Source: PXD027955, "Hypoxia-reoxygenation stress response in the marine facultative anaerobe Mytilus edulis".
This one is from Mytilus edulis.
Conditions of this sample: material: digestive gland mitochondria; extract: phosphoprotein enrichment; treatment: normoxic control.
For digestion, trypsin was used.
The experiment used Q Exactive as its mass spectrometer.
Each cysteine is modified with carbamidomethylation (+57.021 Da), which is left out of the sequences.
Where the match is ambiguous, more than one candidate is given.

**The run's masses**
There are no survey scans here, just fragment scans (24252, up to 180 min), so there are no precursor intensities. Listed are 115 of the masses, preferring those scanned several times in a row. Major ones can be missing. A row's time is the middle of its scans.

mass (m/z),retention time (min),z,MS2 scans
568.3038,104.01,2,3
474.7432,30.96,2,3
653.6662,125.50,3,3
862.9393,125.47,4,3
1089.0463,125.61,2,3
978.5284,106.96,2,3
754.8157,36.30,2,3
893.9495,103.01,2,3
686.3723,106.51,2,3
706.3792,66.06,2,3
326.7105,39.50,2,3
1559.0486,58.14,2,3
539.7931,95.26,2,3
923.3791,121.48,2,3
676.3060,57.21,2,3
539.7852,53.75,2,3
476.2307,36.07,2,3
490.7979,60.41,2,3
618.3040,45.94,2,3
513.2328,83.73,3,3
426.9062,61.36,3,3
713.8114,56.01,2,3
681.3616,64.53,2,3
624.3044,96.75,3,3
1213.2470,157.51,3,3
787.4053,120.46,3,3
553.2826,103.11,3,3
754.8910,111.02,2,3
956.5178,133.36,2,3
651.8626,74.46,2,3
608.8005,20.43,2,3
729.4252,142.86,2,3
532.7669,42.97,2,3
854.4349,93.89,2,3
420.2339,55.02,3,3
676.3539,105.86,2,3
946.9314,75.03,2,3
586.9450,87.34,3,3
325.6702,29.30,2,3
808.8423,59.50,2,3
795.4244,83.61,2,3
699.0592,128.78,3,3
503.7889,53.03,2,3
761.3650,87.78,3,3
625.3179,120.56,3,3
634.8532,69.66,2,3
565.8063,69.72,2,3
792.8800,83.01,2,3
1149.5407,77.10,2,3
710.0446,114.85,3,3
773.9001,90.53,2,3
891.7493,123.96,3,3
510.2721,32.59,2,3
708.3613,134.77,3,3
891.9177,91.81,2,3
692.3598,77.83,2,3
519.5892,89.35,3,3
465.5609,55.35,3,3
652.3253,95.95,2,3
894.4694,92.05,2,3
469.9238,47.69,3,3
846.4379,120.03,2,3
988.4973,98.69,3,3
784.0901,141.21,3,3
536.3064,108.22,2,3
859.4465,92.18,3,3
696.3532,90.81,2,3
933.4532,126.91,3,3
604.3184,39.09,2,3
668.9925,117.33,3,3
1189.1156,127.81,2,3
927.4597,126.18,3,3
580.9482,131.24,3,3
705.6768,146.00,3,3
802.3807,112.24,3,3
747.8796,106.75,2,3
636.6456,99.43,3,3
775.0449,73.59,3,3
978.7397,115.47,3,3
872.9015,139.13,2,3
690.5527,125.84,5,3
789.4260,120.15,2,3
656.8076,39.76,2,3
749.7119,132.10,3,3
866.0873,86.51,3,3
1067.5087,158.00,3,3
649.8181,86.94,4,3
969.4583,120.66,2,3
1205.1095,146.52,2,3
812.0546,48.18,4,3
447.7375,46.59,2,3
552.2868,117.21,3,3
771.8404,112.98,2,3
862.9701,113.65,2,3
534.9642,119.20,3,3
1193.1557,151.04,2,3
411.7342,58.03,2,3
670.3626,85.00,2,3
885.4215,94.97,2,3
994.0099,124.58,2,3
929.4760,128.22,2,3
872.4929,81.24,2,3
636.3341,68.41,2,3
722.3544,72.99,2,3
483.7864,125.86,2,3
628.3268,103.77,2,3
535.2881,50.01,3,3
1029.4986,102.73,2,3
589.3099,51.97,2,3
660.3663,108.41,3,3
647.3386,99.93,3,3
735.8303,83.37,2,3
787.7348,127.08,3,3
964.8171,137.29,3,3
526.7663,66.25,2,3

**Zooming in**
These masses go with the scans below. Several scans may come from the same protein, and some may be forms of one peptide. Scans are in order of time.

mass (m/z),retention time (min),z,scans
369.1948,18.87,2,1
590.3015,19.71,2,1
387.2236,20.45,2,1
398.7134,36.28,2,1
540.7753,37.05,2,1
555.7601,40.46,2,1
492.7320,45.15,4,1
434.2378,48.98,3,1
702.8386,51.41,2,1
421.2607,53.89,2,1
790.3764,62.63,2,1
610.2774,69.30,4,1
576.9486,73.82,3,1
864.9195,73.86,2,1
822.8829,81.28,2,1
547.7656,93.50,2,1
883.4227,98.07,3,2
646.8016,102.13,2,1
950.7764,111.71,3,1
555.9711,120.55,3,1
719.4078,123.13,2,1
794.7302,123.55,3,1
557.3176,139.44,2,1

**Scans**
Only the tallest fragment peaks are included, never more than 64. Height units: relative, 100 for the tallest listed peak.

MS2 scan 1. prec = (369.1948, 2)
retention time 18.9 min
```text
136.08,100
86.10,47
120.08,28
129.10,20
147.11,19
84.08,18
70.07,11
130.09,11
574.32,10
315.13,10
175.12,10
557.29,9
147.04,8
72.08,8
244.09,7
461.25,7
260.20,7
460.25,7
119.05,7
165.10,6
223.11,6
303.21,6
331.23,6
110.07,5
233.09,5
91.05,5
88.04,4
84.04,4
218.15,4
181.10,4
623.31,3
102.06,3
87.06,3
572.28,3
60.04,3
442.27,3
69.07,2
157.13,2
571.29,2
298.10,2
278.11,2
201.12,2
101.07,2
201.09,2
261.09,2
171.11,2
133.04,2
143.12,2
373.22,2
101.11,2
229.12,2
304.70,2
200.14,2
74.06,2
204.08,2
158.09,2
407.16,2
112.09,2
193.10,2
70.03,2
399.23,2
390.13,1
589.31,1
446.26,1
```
Identified fragments: 84.08 immonium K-NH3, 86.10 immonium L/I, 88.04 immonium D, 101.11 immonium K, 129.10 y1-H2O, 130.09 y1-NH3, 136.08 immonium Y, 147.11 y1, 200.14 y2-H2O, 201.12 y2-NH3, 218.15 y2, 229.12 int. DL, 244.09 int. AGD, 331.23 y3, 407.16 b4, 446.26 y4, 557.29 y6-NH3, 574.32 y6
Candidate: YAGDLAK - 99%
Source protein: Uncharacterized protein (MEDL_3467, A0A8S3PWE5)

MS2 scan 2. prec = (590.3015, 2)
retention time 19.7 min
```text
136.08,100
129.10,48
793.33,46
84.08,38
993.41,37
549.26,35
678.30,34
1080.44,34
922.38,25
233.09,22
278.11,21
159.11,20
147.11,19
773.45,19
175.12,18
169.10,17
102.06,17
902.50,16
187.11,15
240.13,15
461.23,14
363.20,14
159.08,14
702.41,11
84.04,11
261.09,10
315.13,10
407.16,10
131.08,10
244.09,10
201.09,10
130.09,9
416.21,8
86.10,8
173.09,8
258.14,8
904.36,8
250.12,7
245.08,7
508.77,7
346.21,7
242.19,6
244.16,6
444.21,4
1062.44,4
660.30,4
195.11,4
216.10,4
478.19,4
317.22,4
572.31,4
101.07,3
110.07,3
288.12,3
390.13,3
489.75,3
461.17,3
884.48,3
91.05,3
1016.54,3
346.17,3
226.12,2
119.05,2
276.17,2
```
Identified fragments: 84.04 immonium E-H2O, 84.08 immonium K-NH3, 86.10 immonium L/I, 101.07 immonium Q, 102.06 immonium E, 129.10 y1-H2O, 130.09 y1-NH3, 136.08 immonium Y, 147.11 y1, 250.12 a2, 258.14 y2-NH3, 261.09 b2-NH3, 278.11 b2, 315.13 int. NEA, 346.21 y3, 390.13 b3-NH3, 407.16 b3, 444.21 y4-NH3, 461.23 y4, 478.19 b4, 508.77 y9 2+, 572.31 y5-NH3, 702.41 y6, 773.45 y7, 884.48 y8-H2O, 902.50 y8, 1016.54 y9
Candidate: YNEALKDAQK - 99%
Source protein: FAAH2 (MEDL_12711, A0A8S3QMI2)

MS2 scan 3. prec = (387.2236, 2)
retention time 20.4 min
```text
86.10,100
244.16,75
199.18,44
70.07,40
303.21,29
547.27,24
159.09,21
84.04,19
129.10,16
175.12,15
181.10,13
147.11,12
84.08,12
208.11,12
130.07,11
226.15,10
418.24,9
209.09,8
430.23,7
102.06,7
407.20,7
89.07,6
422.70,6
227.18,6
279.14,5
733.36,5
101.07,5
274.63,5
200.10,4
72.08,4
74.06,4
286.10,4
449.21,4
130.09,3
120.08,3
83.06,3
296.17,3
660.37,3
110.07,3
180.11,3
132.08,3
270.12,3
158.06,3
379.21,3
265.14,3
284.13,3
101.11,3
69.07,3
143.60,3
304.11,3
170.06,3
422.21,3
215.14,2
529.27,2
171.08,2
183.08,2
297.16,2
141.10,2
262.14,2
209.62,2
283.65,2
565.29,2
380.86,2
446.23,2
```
Identified fragments: 70.07 immonium P, 74.06 immonium T, 84.08 immonium K-NH3, 86.10 immonium L/I, 101.11 immonium K, 129.10 y1-H2O, 130.09 y1-NH3, 147.11 y1, 199.18 a2, 215.14 int. IT, 226.15 y2-H2O, 227.18 b2, 244.16 y2, 265.14 y5-H2O 2+, 286.10 int. TSD-H2O, 304.11 int. TSD, 446.23 y4, 529.27 y5-H2O, 547.27 y5, 660.37 y6
Candidate: LITSDPK - 98%
Source protein: LSC2 (MEDL_37674, A0A8S3T1M2)

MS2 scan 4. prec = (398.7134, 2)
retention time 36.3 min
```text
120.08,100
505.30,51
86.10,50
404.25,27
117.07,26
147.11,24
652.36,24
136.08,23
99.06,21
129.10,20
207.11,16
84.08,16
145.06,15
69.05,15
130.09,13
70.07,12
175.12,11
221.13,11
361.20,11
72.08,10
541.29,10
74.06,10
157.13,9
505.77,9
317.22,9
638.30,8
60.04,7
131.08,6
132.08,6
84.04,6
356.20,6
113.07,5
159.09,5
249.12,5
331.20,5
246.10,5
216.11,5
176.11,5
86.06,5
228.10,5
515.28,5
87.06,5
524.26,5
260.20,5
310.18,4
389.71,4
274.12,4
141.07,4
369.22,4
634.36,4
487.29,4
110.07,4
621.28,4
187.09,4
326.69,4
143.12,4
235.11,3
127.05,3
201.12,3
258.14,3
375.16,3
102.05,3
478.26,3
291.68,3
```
Identified fragments: 60.04 immonium S, 74.06 immonium T, 84.08 immonium K-NH3, 86.10 immonium L/I, 117.07 a2, 120.08 immonium F, 127.05 b2-H2O, 129.10 y1-H2O, 130.09 y1-NH3, 145.06 b2, 147.11 y1, 207.11 int. SF-CO, 221.13 int. FT-CO, 235.11 int. SF, 249.12 int. FT, 258.14 int. SGL, 260.20 y2, 274.12 b3-H2O, 317.22 y3, 326.69 y6 2+, 361.20 y7-H2O 2+, 375.16 b4-H2O, 389.71 prec-H2O 2+, 404.25 y4, 487.29 y5-H2O, 505.30 y5, 634.36 y6-H2O, 652.36 y6
Candidate: GSFTSGLK - 99%
Source protein: LSC2 (MEDL_37674, A0A8S3T1M2)

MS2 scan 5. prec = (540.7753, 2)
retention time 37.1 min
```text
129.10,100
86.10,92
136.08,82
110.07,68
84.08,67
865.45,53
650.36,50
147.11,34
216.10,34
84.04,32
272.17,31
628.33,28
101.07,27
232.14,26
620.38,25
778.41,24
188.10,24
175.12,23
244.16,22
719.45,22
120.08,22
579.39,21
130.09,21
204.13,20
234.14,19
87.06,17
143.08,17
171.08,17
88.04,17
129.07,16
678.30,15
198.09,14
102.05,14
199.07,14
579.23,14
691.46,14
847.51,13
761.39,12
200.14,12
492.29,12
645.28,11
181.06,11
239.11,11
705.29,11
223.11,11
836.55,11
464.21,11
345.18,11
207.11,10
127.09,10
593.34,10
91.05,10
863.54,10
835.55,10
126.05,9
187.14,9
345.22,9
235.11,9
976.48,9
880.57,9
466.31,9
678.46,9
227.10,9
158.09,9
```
Identified fragments: 84.04 immonium Q-NH3, 86.10 immonium L/I, 87.06 a1, 101.07 immonium Q, 120.08 immonium F, 158.09 y1-NH3, 175.12 y1, 188.10 a2, 198.09 b2-H2O, 199.07 b2-NH3, 216.10 b2, 232.14 y2, 345.22 y3, 492.29 y4, 593.34 y5, 650.36 y6, 761.39 y7-NH3, 778.41 y7, 865.45 y8
Candidate: NTSQGTFIGR - 99%
Source protein: RASA1 (MEDL_58062, A0A8S3UQZ3)

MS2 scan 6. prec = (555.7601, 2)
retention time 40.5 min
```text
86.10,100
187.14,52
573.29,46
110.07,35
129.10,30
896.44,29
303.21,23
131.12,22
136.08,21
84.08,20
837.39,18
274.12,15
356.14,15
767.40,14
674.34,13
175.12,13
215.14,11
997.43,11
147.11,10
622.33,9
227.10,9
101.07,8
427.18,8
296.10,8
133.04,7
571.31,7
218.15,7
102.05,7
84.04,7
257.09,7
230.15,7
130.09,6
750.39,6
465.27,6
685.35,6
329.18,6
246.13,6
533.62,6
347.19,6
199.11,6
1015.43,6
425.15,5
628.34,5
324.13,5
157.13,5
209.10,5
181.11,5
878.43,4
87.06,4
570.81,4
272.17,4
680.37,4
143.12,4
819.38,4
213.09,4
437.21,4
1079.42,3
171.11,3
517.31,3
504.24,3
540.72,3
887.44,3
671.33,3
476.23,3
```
Identified fragments: 84.04 immonium E-H2O, 84.08 immonium K-NH3, 86.10 immonium L/I, 102.05 immonium E, 129.10 y1-H2O, 130.09 y1-NH3, 133.04 immonium C(cam), 136.08 immonium Y, 147.11 y1, 218.15 y2, 246.13 a2, 274.12 b2, 329.18 y3-H2O, 347.19 y3, 356.14 int. PEE, 425.15 int. CYT, 427.18 int. PEEA, 476.23 y4, 573.29 y5, 674.34 y6, 819.38 y7-H2O, 837.39 y7, 997.43 y8
Candidate: ICYTPEEAK - 99%
Source protein: LSC2 (MEDL_37674, A0A8S3T1M2)

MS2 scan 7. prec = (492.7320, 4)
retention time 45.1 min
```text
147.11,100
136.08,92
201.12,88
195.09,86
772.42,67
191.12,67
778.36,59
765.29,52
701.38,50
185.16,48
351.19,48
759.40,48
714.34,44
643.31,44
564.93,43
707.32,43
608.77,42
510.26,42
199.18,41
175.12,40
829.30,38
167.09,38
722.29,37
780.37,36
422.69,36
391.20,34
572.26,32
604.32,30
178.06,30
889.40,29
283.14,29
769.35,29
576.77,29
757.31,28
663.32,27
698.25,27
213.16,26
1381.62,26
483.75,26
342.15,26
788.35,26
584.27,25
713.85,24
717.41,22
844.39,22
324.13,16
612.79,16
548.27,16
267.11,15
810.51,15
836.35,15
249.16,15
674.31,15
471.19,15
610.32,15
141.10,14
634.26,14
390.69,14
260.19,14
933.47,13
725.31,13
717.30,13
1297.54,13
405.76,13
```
Identified fragments: 136.08 immonium Y, 147.11 y1, 191.12 a2, 201.12 y4-NH3 2+, 260.19 y2, 324.13 int. GHE, 342.15 int. FGH, 471.19 int. FGHE, 483.75 y8 2+, 548.27 y9 2+, 564.93 y14 3+, 612.79 y10 2+, 663.32 y11 2+, 713.85 y12 2+, 769.35 y13-H2O 2+, 778.36 y13 2+
Candidate: AFGHETTEEDRYNTGIK - 99%
Source protein: ABCB10 (MEDL_57442, A0A8S3UIP7)

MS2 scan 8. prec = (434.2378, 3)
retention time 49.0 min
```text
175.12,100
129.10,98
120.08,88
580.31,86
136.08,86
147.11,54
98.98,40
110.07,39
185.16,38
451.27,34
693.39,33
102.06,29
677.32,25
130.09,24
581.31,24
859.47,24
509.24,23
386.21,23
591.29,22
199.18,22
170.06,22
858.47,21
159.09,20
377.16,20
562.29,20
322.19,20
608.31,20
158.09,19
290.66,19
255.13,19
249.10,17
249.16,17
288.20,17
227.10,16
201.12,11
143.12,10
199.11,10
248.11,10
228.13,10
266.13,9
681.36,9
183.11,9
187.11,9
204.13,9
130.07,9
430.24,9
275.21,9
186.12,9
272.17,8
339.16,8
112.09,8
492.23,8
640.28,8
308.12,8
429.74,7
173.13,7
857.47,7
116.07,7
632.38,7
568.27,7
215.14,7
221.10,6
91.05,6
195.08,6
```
Identified fragments: 102.06 immonium E, 110.07 immonium H, 112.09 immonium R-NH3, 136.08 immonium Y, 158.09 y1-NH3, 175.12 y1, 255.13 b4 2+, 288.20 y2, 290.66 y4 2+, 451.27 y3, 492.23 b4-NH3, 509.24 b4, 562.29 y4-H2O, 580.31 y4, 591.29 b5-NH3, 608.31 b5, 693.39 y5
Candidate: KHQDVIEYLR - 99%
Source protein: Palmitoyltransferase (MEDL_30590, A0A8S3SEB9)

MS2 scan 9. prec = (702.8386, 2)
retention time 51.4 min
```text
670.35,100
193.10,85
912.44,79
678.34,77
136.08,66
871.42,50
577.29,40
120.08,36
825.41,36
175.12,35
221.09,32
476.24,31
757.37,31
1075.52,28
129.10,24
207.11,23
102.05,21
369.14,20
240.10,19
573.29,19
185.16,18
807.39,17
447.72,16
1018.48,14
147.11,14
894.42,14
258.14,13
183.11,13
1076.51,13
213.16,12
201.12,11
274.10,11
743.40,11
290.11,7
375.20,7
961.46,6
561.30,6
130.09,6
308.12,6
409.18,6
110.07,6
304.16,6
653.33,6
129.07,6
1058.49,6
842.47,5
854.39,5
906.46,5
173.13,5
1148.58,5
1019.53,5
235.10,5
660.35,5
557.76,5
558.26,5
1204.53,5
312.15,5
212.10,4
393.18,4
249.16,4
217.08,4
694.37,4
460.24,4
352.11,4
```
Identified fragments: 102.05 immonium E, 120.08 immonium F, 173.13 a2, 175.12 y1, 183.11 b2-H2O, 201.12 b2, 274.10 int. SEG, 304.16 y2, 312.15 b3-H2O, 476.24 y4, 573.29 y5, 653.33 y6-NH3, 670.35 y6, 757.37 y7, 854.39 y8-NH3, 871.42 y8, 1018.48 y9, 1058.49 y10-NH3, 1075.52 y10, 1204.53 y11
Candidate: LSEGFNSPPATER - 99%
Source protein: Tyrosine-protein kinase receptor (MEDL_51468, A0A8S3TYS2)

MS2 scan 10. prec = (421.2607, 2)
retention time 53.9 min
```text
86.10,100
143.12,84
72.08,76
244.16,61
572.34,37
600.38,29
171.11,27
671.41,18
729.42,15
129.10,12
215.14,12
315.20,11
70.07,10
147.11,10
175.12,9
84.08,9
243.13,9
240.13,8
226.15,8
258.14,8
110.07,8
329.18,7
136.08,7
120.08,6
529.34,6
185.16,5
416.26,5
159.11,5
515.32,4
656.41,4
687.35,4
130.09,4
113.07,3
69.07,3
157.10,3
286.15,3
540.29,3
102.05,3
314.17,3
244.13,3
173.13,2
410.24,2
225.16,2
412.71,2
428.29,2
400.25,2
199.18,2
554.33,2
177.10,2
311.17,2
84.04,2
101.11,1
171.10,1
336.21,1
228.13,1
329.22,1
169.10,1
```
Identified fragments: 70.07 immonium P, 72.08 immonium V, 84.08 immonium K-NH3, 86.10 immonium L/I, 101.11 immonium K, 129.10 y1-H2O, 130.09 y1-NH3, 143.12 a2, 147.11 y1, 157.10 int. VG, 169.10 int. AP, 171.11 b2, 226.15 y2-H2O, 240.13 int. GSL-H2O, 244.13 int. VGS, 244.16 y2, 258.14 int. GSL, 315.20 y3, 329.18 int. GSLA, 336.21 y7 2+, 428.29 y4, 515.32 y5, 554.33 y6-H2O, 572.34 y6, 671.41 y7
Candidate: GLVGSLAPK - 99%
Source protein: DHRS4 (MEDL_55336, A0A8S3UPU8)

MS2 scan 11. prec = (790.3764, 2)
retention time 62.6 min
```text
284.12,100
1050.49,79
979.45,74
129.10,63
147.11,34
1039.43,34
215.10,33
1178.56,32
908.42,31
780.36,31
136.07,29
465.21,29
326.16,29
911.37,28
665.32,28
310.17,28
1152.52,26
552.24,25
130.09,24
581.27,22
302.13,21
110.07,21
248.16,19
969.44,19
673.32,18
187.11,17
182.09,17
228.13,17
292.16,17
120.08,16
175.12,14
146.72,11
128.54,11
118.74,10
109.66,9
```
Identified fragments: 129.10 y1-H2O, 130.09 y1-NH3, 147.11 y1, 187.11 a2, 215.10 b2, 228.13 int. VQ, 248.16 y2, 284.12 b3-H2O, 302.13 b3, 465.21 y4, 552.24 y5, 581.27 y11-NH3 2+, 665.32 y6, 780.36 y7, 908.42 y8, 979.45 y9, 1050.49 y10, 1178.56 y11
Candidate: VDSVQAAQDLSGCTK isolated at M+1 - 99%
Source protein: Tyrosine-protein kinase receptor (MEDL_51468, A0A8S3TYS2)

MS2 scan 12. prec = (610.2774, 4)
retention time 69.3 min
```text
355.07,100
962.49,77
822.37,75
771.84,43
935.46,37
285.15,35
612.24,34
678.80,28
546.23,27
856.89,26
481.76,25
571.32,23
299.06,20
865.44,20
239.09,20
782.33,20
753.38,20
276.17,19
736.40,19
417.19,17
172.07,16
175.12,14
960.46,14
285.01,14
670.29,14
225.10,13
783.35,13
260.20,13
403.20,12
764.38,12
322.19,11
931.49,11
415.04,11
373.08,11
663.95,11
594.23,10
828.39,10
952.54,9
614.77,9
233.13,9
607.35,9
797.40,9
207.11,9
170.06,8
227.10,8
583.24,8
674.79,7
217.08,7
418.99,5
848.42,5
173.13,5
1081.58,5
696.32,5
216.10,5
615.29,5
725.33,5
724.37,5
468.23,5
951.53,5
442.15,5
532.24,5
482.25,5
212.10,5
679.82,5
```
Identified fragments: 175.12 y1, 225.10 b2, 276.17 y2, 285.15 int. NIG, 594.23 b6-H2O, 612.24 b6, 614.77 y9 2+, 670.29 y10-NH3 2+, 678.80 y10 2+, 724.37 y5, 725.33 b7, 771.84 y11 2+, 782.33 b8, 822.37 y6-NH3, 828.39 y12 2+, 856.89 y13 2+
Candidate: SHGDTNIGLWQQCTDRYETR isolated at M+1 - 99%
Source protein: Uncharacterized protein (MEDL_17939, A0A8S3R9C1)

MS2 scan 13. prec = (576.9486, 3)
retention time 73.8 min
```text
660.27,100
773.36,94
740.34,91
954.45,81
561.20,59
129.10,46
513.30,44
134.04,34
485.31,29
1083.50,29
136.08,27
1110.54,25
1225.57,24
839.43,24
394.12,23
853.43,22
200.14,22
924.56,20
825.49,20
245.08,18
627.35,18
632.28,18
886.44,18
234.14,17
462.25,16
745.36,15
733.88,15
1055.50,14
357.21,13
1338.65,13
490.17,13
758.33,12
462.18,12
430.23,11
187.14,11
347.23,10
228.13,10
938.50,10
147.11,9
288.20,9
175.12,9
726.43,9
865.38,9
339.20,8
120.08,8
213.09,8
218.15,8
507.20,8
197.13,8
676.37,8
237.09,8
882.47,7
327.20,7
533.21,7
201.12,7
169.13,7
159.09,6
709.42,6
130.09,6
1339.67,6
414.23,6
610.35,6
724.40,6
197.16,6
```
Identified fragments: 134.04 y1, 245.08 y2-H2O, 339.20 b3-H2O, 357.21 b3, 414.23 b4, 485.31 a5, 513.30 b5, 610.35 b6, 676.37 b12 2+, 709.42 b7, 733.88 b13 2+
Candidate: KLDGVPVIREEDDED - 90%
Source protein: Dynein axonemal light chain 1 (MEDL_41695, A0A8S3TEB5)

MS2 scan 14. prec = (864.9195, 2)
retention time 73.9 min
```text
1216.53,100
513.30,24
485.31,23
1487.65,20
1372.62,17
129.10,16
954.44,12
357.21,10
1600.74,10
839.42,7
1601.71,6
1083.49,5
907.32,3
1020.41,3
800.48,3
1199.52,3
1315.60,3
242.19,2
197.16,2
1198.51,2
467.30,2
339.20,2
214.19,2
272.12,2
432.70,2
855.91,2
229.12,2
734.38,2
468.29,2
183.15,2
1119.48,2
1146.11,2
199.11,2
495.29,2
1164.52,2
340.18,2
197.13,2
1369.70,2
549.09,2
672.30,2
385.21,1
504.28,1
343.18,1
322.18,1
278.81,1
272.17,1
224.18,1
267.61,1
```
Identified fragments: 197.13 int. VP, 214.19 a2, 224.18 b2-H2O, 229.12 int. LD, 242.19 b2, 272.12 int. DGV, 339.20 b3-H2O, 340.18 b3-NH3, 357.21 b3, 385.21 int. LDGV, 485.31 a5, 495.29 b5-H2O, 513.30 b5, 855.91 prec-H2O 2+, 907.32 y7, 1020.41 y8, 1119.48 y9, 1198.51 y10-H2O, 1199.52 y10-NH3, 1216.53 y10, 1315.60 y11, 1372.62 y12, 1487.65 y13, 1600.74 y14
Candidate: KLDGVPVIREEDDED - 99%
Source protein: Dynein axonemal light chain 1 (MEDL_41695, A0A8S3TEB5)

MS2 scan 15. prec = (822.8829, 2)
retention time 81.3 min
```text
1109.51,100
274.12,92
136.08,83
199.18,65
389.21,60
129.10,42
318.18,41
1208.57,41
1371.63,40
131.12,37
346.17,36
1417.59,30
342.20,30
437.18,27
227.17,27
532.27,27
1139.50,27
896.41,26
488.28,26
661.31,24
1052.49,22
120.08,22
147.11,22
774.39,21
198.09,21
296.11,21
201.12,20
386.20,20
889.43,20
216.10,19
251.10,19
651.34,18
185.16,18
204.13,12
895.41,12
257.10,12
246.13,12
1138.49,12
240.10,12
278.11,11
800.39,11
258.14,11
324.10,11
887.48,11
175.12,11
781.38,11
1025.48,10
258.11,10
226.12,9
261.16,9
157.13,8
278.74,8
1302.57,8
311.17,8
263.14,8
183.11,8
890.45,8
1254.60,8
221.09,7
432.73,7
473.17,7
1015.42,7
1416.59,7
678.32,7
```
Identified fragments: 129.10 y1-H2O, 136.08 immonium Y, 147.11 y1, 246.13 a2, 258.14 y2-NH3, 274.12 b2, 386.20 y3-H2O, 437.18 b3, 532.27 y4, 661.31 y5, 774.39 y6, 889.43 y7, 1052.49 y8, 1109.51 y9, 1208.57 y10, 1371.63 y11
Candidate: LCYVGYDIEQEQK - 99%
Source protein: ACTR2 (MEDL_11665, A0A8S3QJC0)

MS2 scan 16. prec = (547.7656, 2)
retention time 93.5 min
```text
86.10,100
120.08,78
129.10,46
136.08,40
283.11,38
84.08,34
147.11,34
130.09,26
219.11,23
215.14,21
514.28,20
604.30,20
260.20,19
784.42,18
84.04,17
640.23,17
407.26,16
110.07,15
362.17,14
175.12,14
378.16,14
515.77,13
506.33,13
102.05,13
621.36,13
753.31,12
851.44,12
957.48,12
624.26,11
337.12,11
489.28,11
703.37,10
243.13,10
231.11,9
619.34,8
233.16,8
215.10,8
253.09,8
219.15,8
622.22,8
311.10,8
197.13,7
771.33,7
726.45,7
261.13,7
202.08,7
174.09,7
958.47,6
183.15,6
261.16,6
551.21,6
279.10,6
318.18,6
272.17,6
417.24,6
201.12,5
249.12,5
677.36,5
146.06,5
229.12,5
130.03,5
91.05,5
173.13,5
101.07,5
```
Identified fragments: 84.08 immonium K-NH3, 86.10 immonium L/I, 120.08 immonium F, 129.10 y1-H2O, 130.09 y1-NH3, 136.08 immonium Y, 147.11 y1, 215.10 int. DV, 260.20 y2, 279.10 int. YD, 283.11 a2, 311.10 b2, 362.17 int. DVF, 378.16 int. YDV, 407.26 y3, 506.33 y4, 515.77 prec-CH4SO 2+, 621.36 y5, 624.26 b5-CH4SO, 771.33 b6-CH4SO, 784.42 y6
Candidate: M[+15.9949]YYDVFLK - 99%
Source protein: LSC2 (MEDL_37674, A0A8S3T1M2)
Likely co-fragmented peptide: DHADSNIVIM[+15.9949]LVGNK [z=3] - 253.09 b2, 261.16 y2, 318.18 y3, 417.24 y4, 640.23 b6, 677.36 y6, 753.31 b7

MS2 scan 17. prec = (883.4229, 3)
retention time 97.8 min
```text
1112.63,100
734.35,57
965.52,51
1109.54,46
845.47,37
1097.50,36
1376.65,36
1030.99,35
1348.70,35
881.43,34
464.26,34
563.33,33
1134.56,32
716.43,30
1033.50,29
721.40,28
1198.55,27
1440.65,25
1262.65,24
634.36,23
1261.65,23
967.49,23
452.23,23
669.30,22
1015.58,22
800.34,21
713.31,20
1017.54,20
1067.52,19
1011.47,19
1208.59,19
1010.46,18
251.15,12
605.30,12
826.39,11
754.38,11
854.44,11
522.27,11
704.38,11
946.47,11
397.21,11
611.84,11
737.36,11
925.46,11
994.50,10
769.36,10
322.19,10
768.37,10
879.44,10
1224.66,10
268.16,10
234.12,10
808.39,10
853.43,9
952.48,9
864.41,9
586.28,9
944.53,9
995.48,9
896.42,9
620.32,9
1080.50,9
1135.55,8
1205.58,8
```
Identified fragments: 251.15 b2, 322.19 y2, 452.23 b5, 522.27 y4, 605.30 y5-CH4SO, 620.32 b7, 669.30 y5, 704.38 y6-CH4SO, 734.35 b8, 768.37 y6, 853.43 a9, 864.41 b9-NH3, 881.43 b9, 896.42 y7, 946.47 y8-CH4SO, 994.50 b10, 1010.46 y8, 1011.47 y8 isotope, 1033.50 y9-CH4SO, 1097.50 y9, 1109.54 b11, 1134.56 y10-CH4SO, 1198.55 y10, 1208.59 b12, 1376.65 y14-CH4SO, 1440.65 y14
Candidate: LHGGSPANFLDVGGGATSNQVM[+15.9949]EAFR - 99%
Source protein: LSC2 (MEDL_37674, A0A8S3T1M2)

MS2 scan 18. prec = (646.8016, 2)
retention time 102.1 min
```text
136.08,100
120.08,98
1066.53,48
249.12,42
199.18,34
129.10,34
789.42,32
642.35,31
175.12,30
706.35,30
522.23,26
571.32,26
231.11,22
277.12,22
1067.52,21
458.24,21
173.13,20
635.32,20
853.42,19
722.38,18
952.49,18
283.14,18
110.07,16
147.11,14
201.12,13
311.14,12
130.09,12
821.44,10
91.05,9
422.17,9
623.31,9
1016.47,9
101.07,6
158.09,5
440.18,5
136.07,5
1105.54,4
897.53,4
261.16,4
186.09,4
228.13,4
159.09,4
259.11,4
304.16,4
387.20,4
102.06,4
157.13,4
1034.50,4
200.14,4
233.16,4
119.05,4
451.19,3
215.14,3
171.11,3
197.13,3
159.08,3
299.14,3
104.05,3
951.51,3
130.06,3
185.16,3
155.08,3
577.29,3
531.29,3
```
Identified fragments: 102.06 a1, 104.05 immonium M, 120.08 immonium F, 136.08 immonium Y, 158.09 y1-NH3, 175.12 y1, 249.12 a2, 259.11 b2-H2O, 277.12 b2, 283.14 int. FY-CO, 304.16 y2, 311.14 int. FY, 387.20 y3-CH4SO, 422.17 b3-H2O, 440.18 b3, 451.19 y3, 458.24 y4-CH4SO, 522.23 y4, 571.32 y5-CH4SO, 635.32 y5, 642.35 y6-CH4SO, 706.35 y6, 789.42 y7-CH4SO, 853.42 y7
Candidate: EFYFAIAM[+15.9949]ER - 99%
Source protein: LSC2 (MEDL_37674, A0A8S3T1M2)

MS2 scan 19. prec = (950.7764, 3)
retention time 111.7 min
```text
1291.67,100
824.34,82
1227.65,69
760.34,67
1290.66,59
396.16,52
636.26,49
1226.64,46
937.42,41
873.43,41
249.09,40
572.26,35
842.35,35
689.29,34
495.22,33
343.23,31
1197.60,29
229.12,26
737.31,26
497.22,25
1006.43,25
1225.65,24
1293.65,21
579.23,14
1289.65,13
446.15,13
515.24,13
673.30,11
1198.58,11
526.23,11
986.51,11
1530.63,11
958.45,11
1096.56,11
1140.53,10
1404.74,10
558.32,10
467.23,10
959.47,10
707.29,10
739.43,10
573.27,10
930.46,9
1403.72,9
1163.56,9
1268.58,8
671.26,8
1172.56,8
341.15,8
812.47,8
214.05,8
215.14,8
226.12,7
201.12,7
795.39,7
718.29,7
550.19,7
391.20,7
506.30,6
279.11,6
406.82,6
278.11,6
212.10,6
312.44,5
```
Identified fragments: 515.24 y4-CH4SO, 572.26 y5-CH4SO, 579.23 y4, 636.26 y5, 737.31 y6, 760.34 y7-CH4SO, 795.39 b8, 824.34 y7, 930.46 a9, 937.42 y8, 958.45 b9
Candidate: GLVPNEGQYPIADGSDADLLSTGPM[+15.9949]CR isolated at M+1 - 90%
Source protein: FAAH2 (MEDL_12711, A0A8S3QMI2)

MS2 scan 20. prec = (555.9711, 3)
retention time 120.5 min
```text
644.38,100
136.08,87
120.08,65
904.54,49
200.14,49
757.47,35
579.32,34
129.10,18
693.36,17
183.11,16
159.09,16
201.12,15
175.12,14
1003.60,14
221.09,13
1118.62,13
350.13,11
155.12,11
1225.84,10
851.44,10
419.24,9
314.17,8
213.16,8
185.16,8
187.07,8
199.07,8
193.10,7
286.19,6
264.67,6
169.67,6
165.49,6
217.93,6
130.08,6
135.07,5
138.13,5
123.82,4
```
Identified fragments: 120.08 immonium F, 136.08 immonium Y, 175.12 y1, 187.07 int. GE, 193.10 a2, 221.09 b2, 314.17 int. VVD, 350.13 b3, 419.24 y3, 644.38 y5, 757.47 y6, 904.54 y7, 1003.60 y8, 1118.62 y9
Candidate: YGEVVDVFIPKPFR - 99%
Source protein: TAR DNA-binding protein 43 (MEDL_58942, A0A8S3UXX5)

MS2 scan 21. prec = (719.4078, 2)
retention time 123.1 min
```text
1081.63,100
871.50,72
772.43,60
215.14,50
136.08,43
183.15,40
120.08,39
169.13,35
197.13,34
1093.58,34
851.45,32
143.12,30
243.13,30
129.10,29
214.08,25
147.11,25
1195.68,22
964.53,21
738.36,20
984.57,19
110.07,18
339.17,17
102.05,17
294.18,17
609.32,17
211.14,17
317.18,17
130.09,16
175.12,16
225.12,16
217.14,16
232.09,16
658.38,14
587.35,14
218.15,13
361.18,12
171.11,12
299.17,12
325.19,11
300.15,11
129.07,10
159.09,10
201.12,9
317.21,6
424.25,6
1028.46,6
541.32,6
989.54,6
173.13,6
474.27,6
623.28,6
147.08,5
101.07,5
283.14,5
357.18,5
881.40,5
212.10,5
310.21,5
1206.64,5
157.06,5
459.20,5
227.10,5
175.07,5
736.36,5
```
Identified fragments: 102.05 a1, 143.12 int. IG-CO, 171.11 int. IG, 175.12 y1, 183.15 int. PI-CO, 211.14 int. PI, 212.10 int. NP, 215.14 a2, 225.12 b2-H2O, 243.13 b2, 299.17 int. NAI, 300.15 int. IGE, 310.21 int. PIV, 325.19 int. INP, 339.17 b3-H2O, 357.18 b3, 361.18 y3, 424.25 int. NPIV, 474.27 y4, 541.32 y10 2+, 587.35 y5, 658.38 y6, 772.43 y7, 851.45 b8, 871.50 y8, 964.53 b9, 984.57 y9, 1081.63 y10, 1195.68 y11
Candidate: EINPIVNAIIGER - 99%
Source protein: FAAH2 (MEDL_12711, A0A8S3QMI2)

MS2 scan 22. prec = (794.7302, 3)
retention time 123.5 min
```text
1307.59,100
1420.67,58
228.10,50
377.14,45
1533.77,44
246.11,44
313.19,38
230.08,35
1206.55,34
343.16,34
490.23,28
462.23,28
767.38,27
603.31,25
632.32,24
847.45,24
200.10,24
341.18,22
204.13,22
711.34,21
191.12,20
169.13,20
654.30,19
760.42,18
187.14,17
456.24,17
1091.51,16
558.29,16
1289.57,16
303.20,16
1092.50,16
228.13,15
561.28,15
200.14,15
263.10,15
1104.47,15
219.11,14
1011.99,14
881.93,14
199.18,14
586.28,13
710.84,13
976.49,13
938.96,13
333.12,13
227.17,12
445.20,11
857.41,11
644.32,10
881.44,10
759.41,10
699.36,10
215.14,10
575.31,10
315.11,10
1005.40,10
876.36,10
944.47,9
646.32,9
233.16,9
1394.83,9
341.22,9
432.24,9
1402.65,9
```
Identified fragments: none
Candidate: no reliable match
A peptide near this m/z would explain some peaks: SGTIFDNILITDDESKAEEVGK [z=3] - 204.13 y2, 246.11 b3, 303.20 y3, 432.24 y4, 561.28 y5, 632.32 y6, 760.42 y7, 847.45 y8, 976.49 y9, 1206.55 y11, 1307.59 y12, 1533.77 y14

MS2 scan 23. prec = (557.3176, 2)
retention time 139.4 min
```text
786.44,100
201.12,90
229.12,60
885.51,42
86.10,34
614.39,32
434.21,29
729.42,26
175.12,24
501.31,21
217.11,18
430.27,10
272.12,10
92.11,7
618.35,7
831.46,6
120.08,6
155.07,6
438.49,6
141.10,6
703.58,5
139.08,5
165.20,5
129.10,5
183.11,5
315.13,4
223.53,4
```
Identified fragments: 86.10 immonium L/I, 175.12 y1, 201.12 a2, 229.12 b2, 272.12 int. VGD, 430.27 y4, 501.31 y5, 614.39 y6, 729.42 y7, 786.44 y8, 885.51 y9
Candidate: DLVGDLAAAIR - 99%
Source protein: alpha-L-fucosidase (MEDL_12373, A0A8S3QPL8)

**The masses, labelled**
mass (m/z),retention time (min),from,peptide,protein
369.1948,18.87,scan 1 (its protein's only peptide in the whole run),YAGDLAK,Uncharacterized protein (A0A8S3PWE5) (rests on one peptide)
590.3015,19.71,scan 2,YNEALKDAQK,FAAH2 (A0A8S3QMI2)
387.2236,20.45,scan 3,LITSDPK,LSC2 (A0A8S3T1M2)
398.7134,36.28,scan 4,GSFTSGLK,LSC2 (A0A8S3T1M2)
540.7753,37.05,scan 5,NTSQGTFIGR,RASA1 (A0A8S3UQZ3)
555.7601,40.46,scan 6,ICYTPEEAK,LSC2 (A0A8S3T1M2)
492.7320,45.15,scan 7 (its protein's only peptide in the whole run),AFGHETTEEDRYNTGIK,ABCB10 (A0A8S3UIP7) (rests on one peptide)
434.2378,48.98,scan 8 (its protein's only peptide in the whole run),KHQDVIEYLR,Palmitoyltransferase (A0A8S3SEB9) (rests on one peptide)
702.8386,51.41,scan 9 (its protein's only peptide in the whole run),LSEGFNSPPATER,Tyrosine-protein kinase receptor (A0A8S3TYS2) (rests on one peptide)
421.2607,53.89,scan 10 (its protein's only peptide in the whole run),GLVGSLAPK,DHRS4 (A0A8S3UPU8) (rests on one peptide)
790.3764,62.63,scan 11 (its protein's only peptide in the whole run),VDSVQAAQDLSGCTK isolated at M+1,Tyrosine-protein kinase receptor (A0A8S3TYS2) (rests on one peptide)
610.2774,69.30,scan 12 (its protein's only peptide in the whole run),SHGDTNIGLWQQCTDRYETR isolated at M+1,Uncharacterized protein (A0A8S3R9C1) (rests on one peptide)
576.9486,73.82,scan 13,KLDGVPVIREEDDED,Dynein axonemal light chain 1 (A0A8S3TEB5)
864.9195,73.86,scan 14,KLDGVPVIREEDDED,Dynein axonemal light chain 1 (A0A8S3TEB5)
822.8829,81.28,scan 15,LCYVGYDIEQEQK,ACTR2 (A0A8S3QJC0)
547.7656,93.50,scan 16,M[+15.9949]YYDVFLK,LSC2 (A0A8S3T1M2)
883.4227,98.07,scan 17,LHGGSPANFLDVGGGATSNQVM[+15.9949]EAFR,LSC2 (A0A8S3T1M2)
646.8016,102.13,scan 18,EFYFAIAM[+15.9949]ER,LSC2 (A0A8S3T1M2)
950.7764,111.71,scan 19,GLVPNEGQYPIADGSDADLLSTGPM[+15.9949]CR isolated at M+1,FAAH2 (A0A8S3QMI2)
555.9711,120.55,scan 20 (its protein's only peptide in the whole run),YGEVVDVFIPKPFR,TAR DNA-binding protein 43 (A0A8S3UXX5) (rests on one peptide)
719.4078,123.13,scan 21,EINPIVNAIIGER,FAAH2 (A0A8S3QMI2)
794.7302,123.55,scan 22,unknown,-
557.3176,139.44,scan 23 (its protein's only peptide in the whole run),DLVGDLAAAIR,alpha-L-fucosidase (A0A8S3QPL8) (rests on one peptide)

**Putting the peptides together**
- Scans 2, 19 and 21: 3 peptides of FAAH2 (MEDL_12711, A0A8S3QMI2). These scans cover residues 58-80 and 226-252 of its 505 residues.
- Scans 3, 4, 6, 16, 17 and 18: 6 peptides of LSC2 (MEDL_37674, A0A8S3T1M2). These scans cover residues 99-106, 111-119, 155-164, 232-239 and 332-364 of its 422 residues.
- Scans 9 and 11: 2 peptides of Tyrosine-protein kinase receptor (MEDL_51468, A0A8S3TYS2). These scans cover residues 9-21 and 338-352 of its 1508 residues.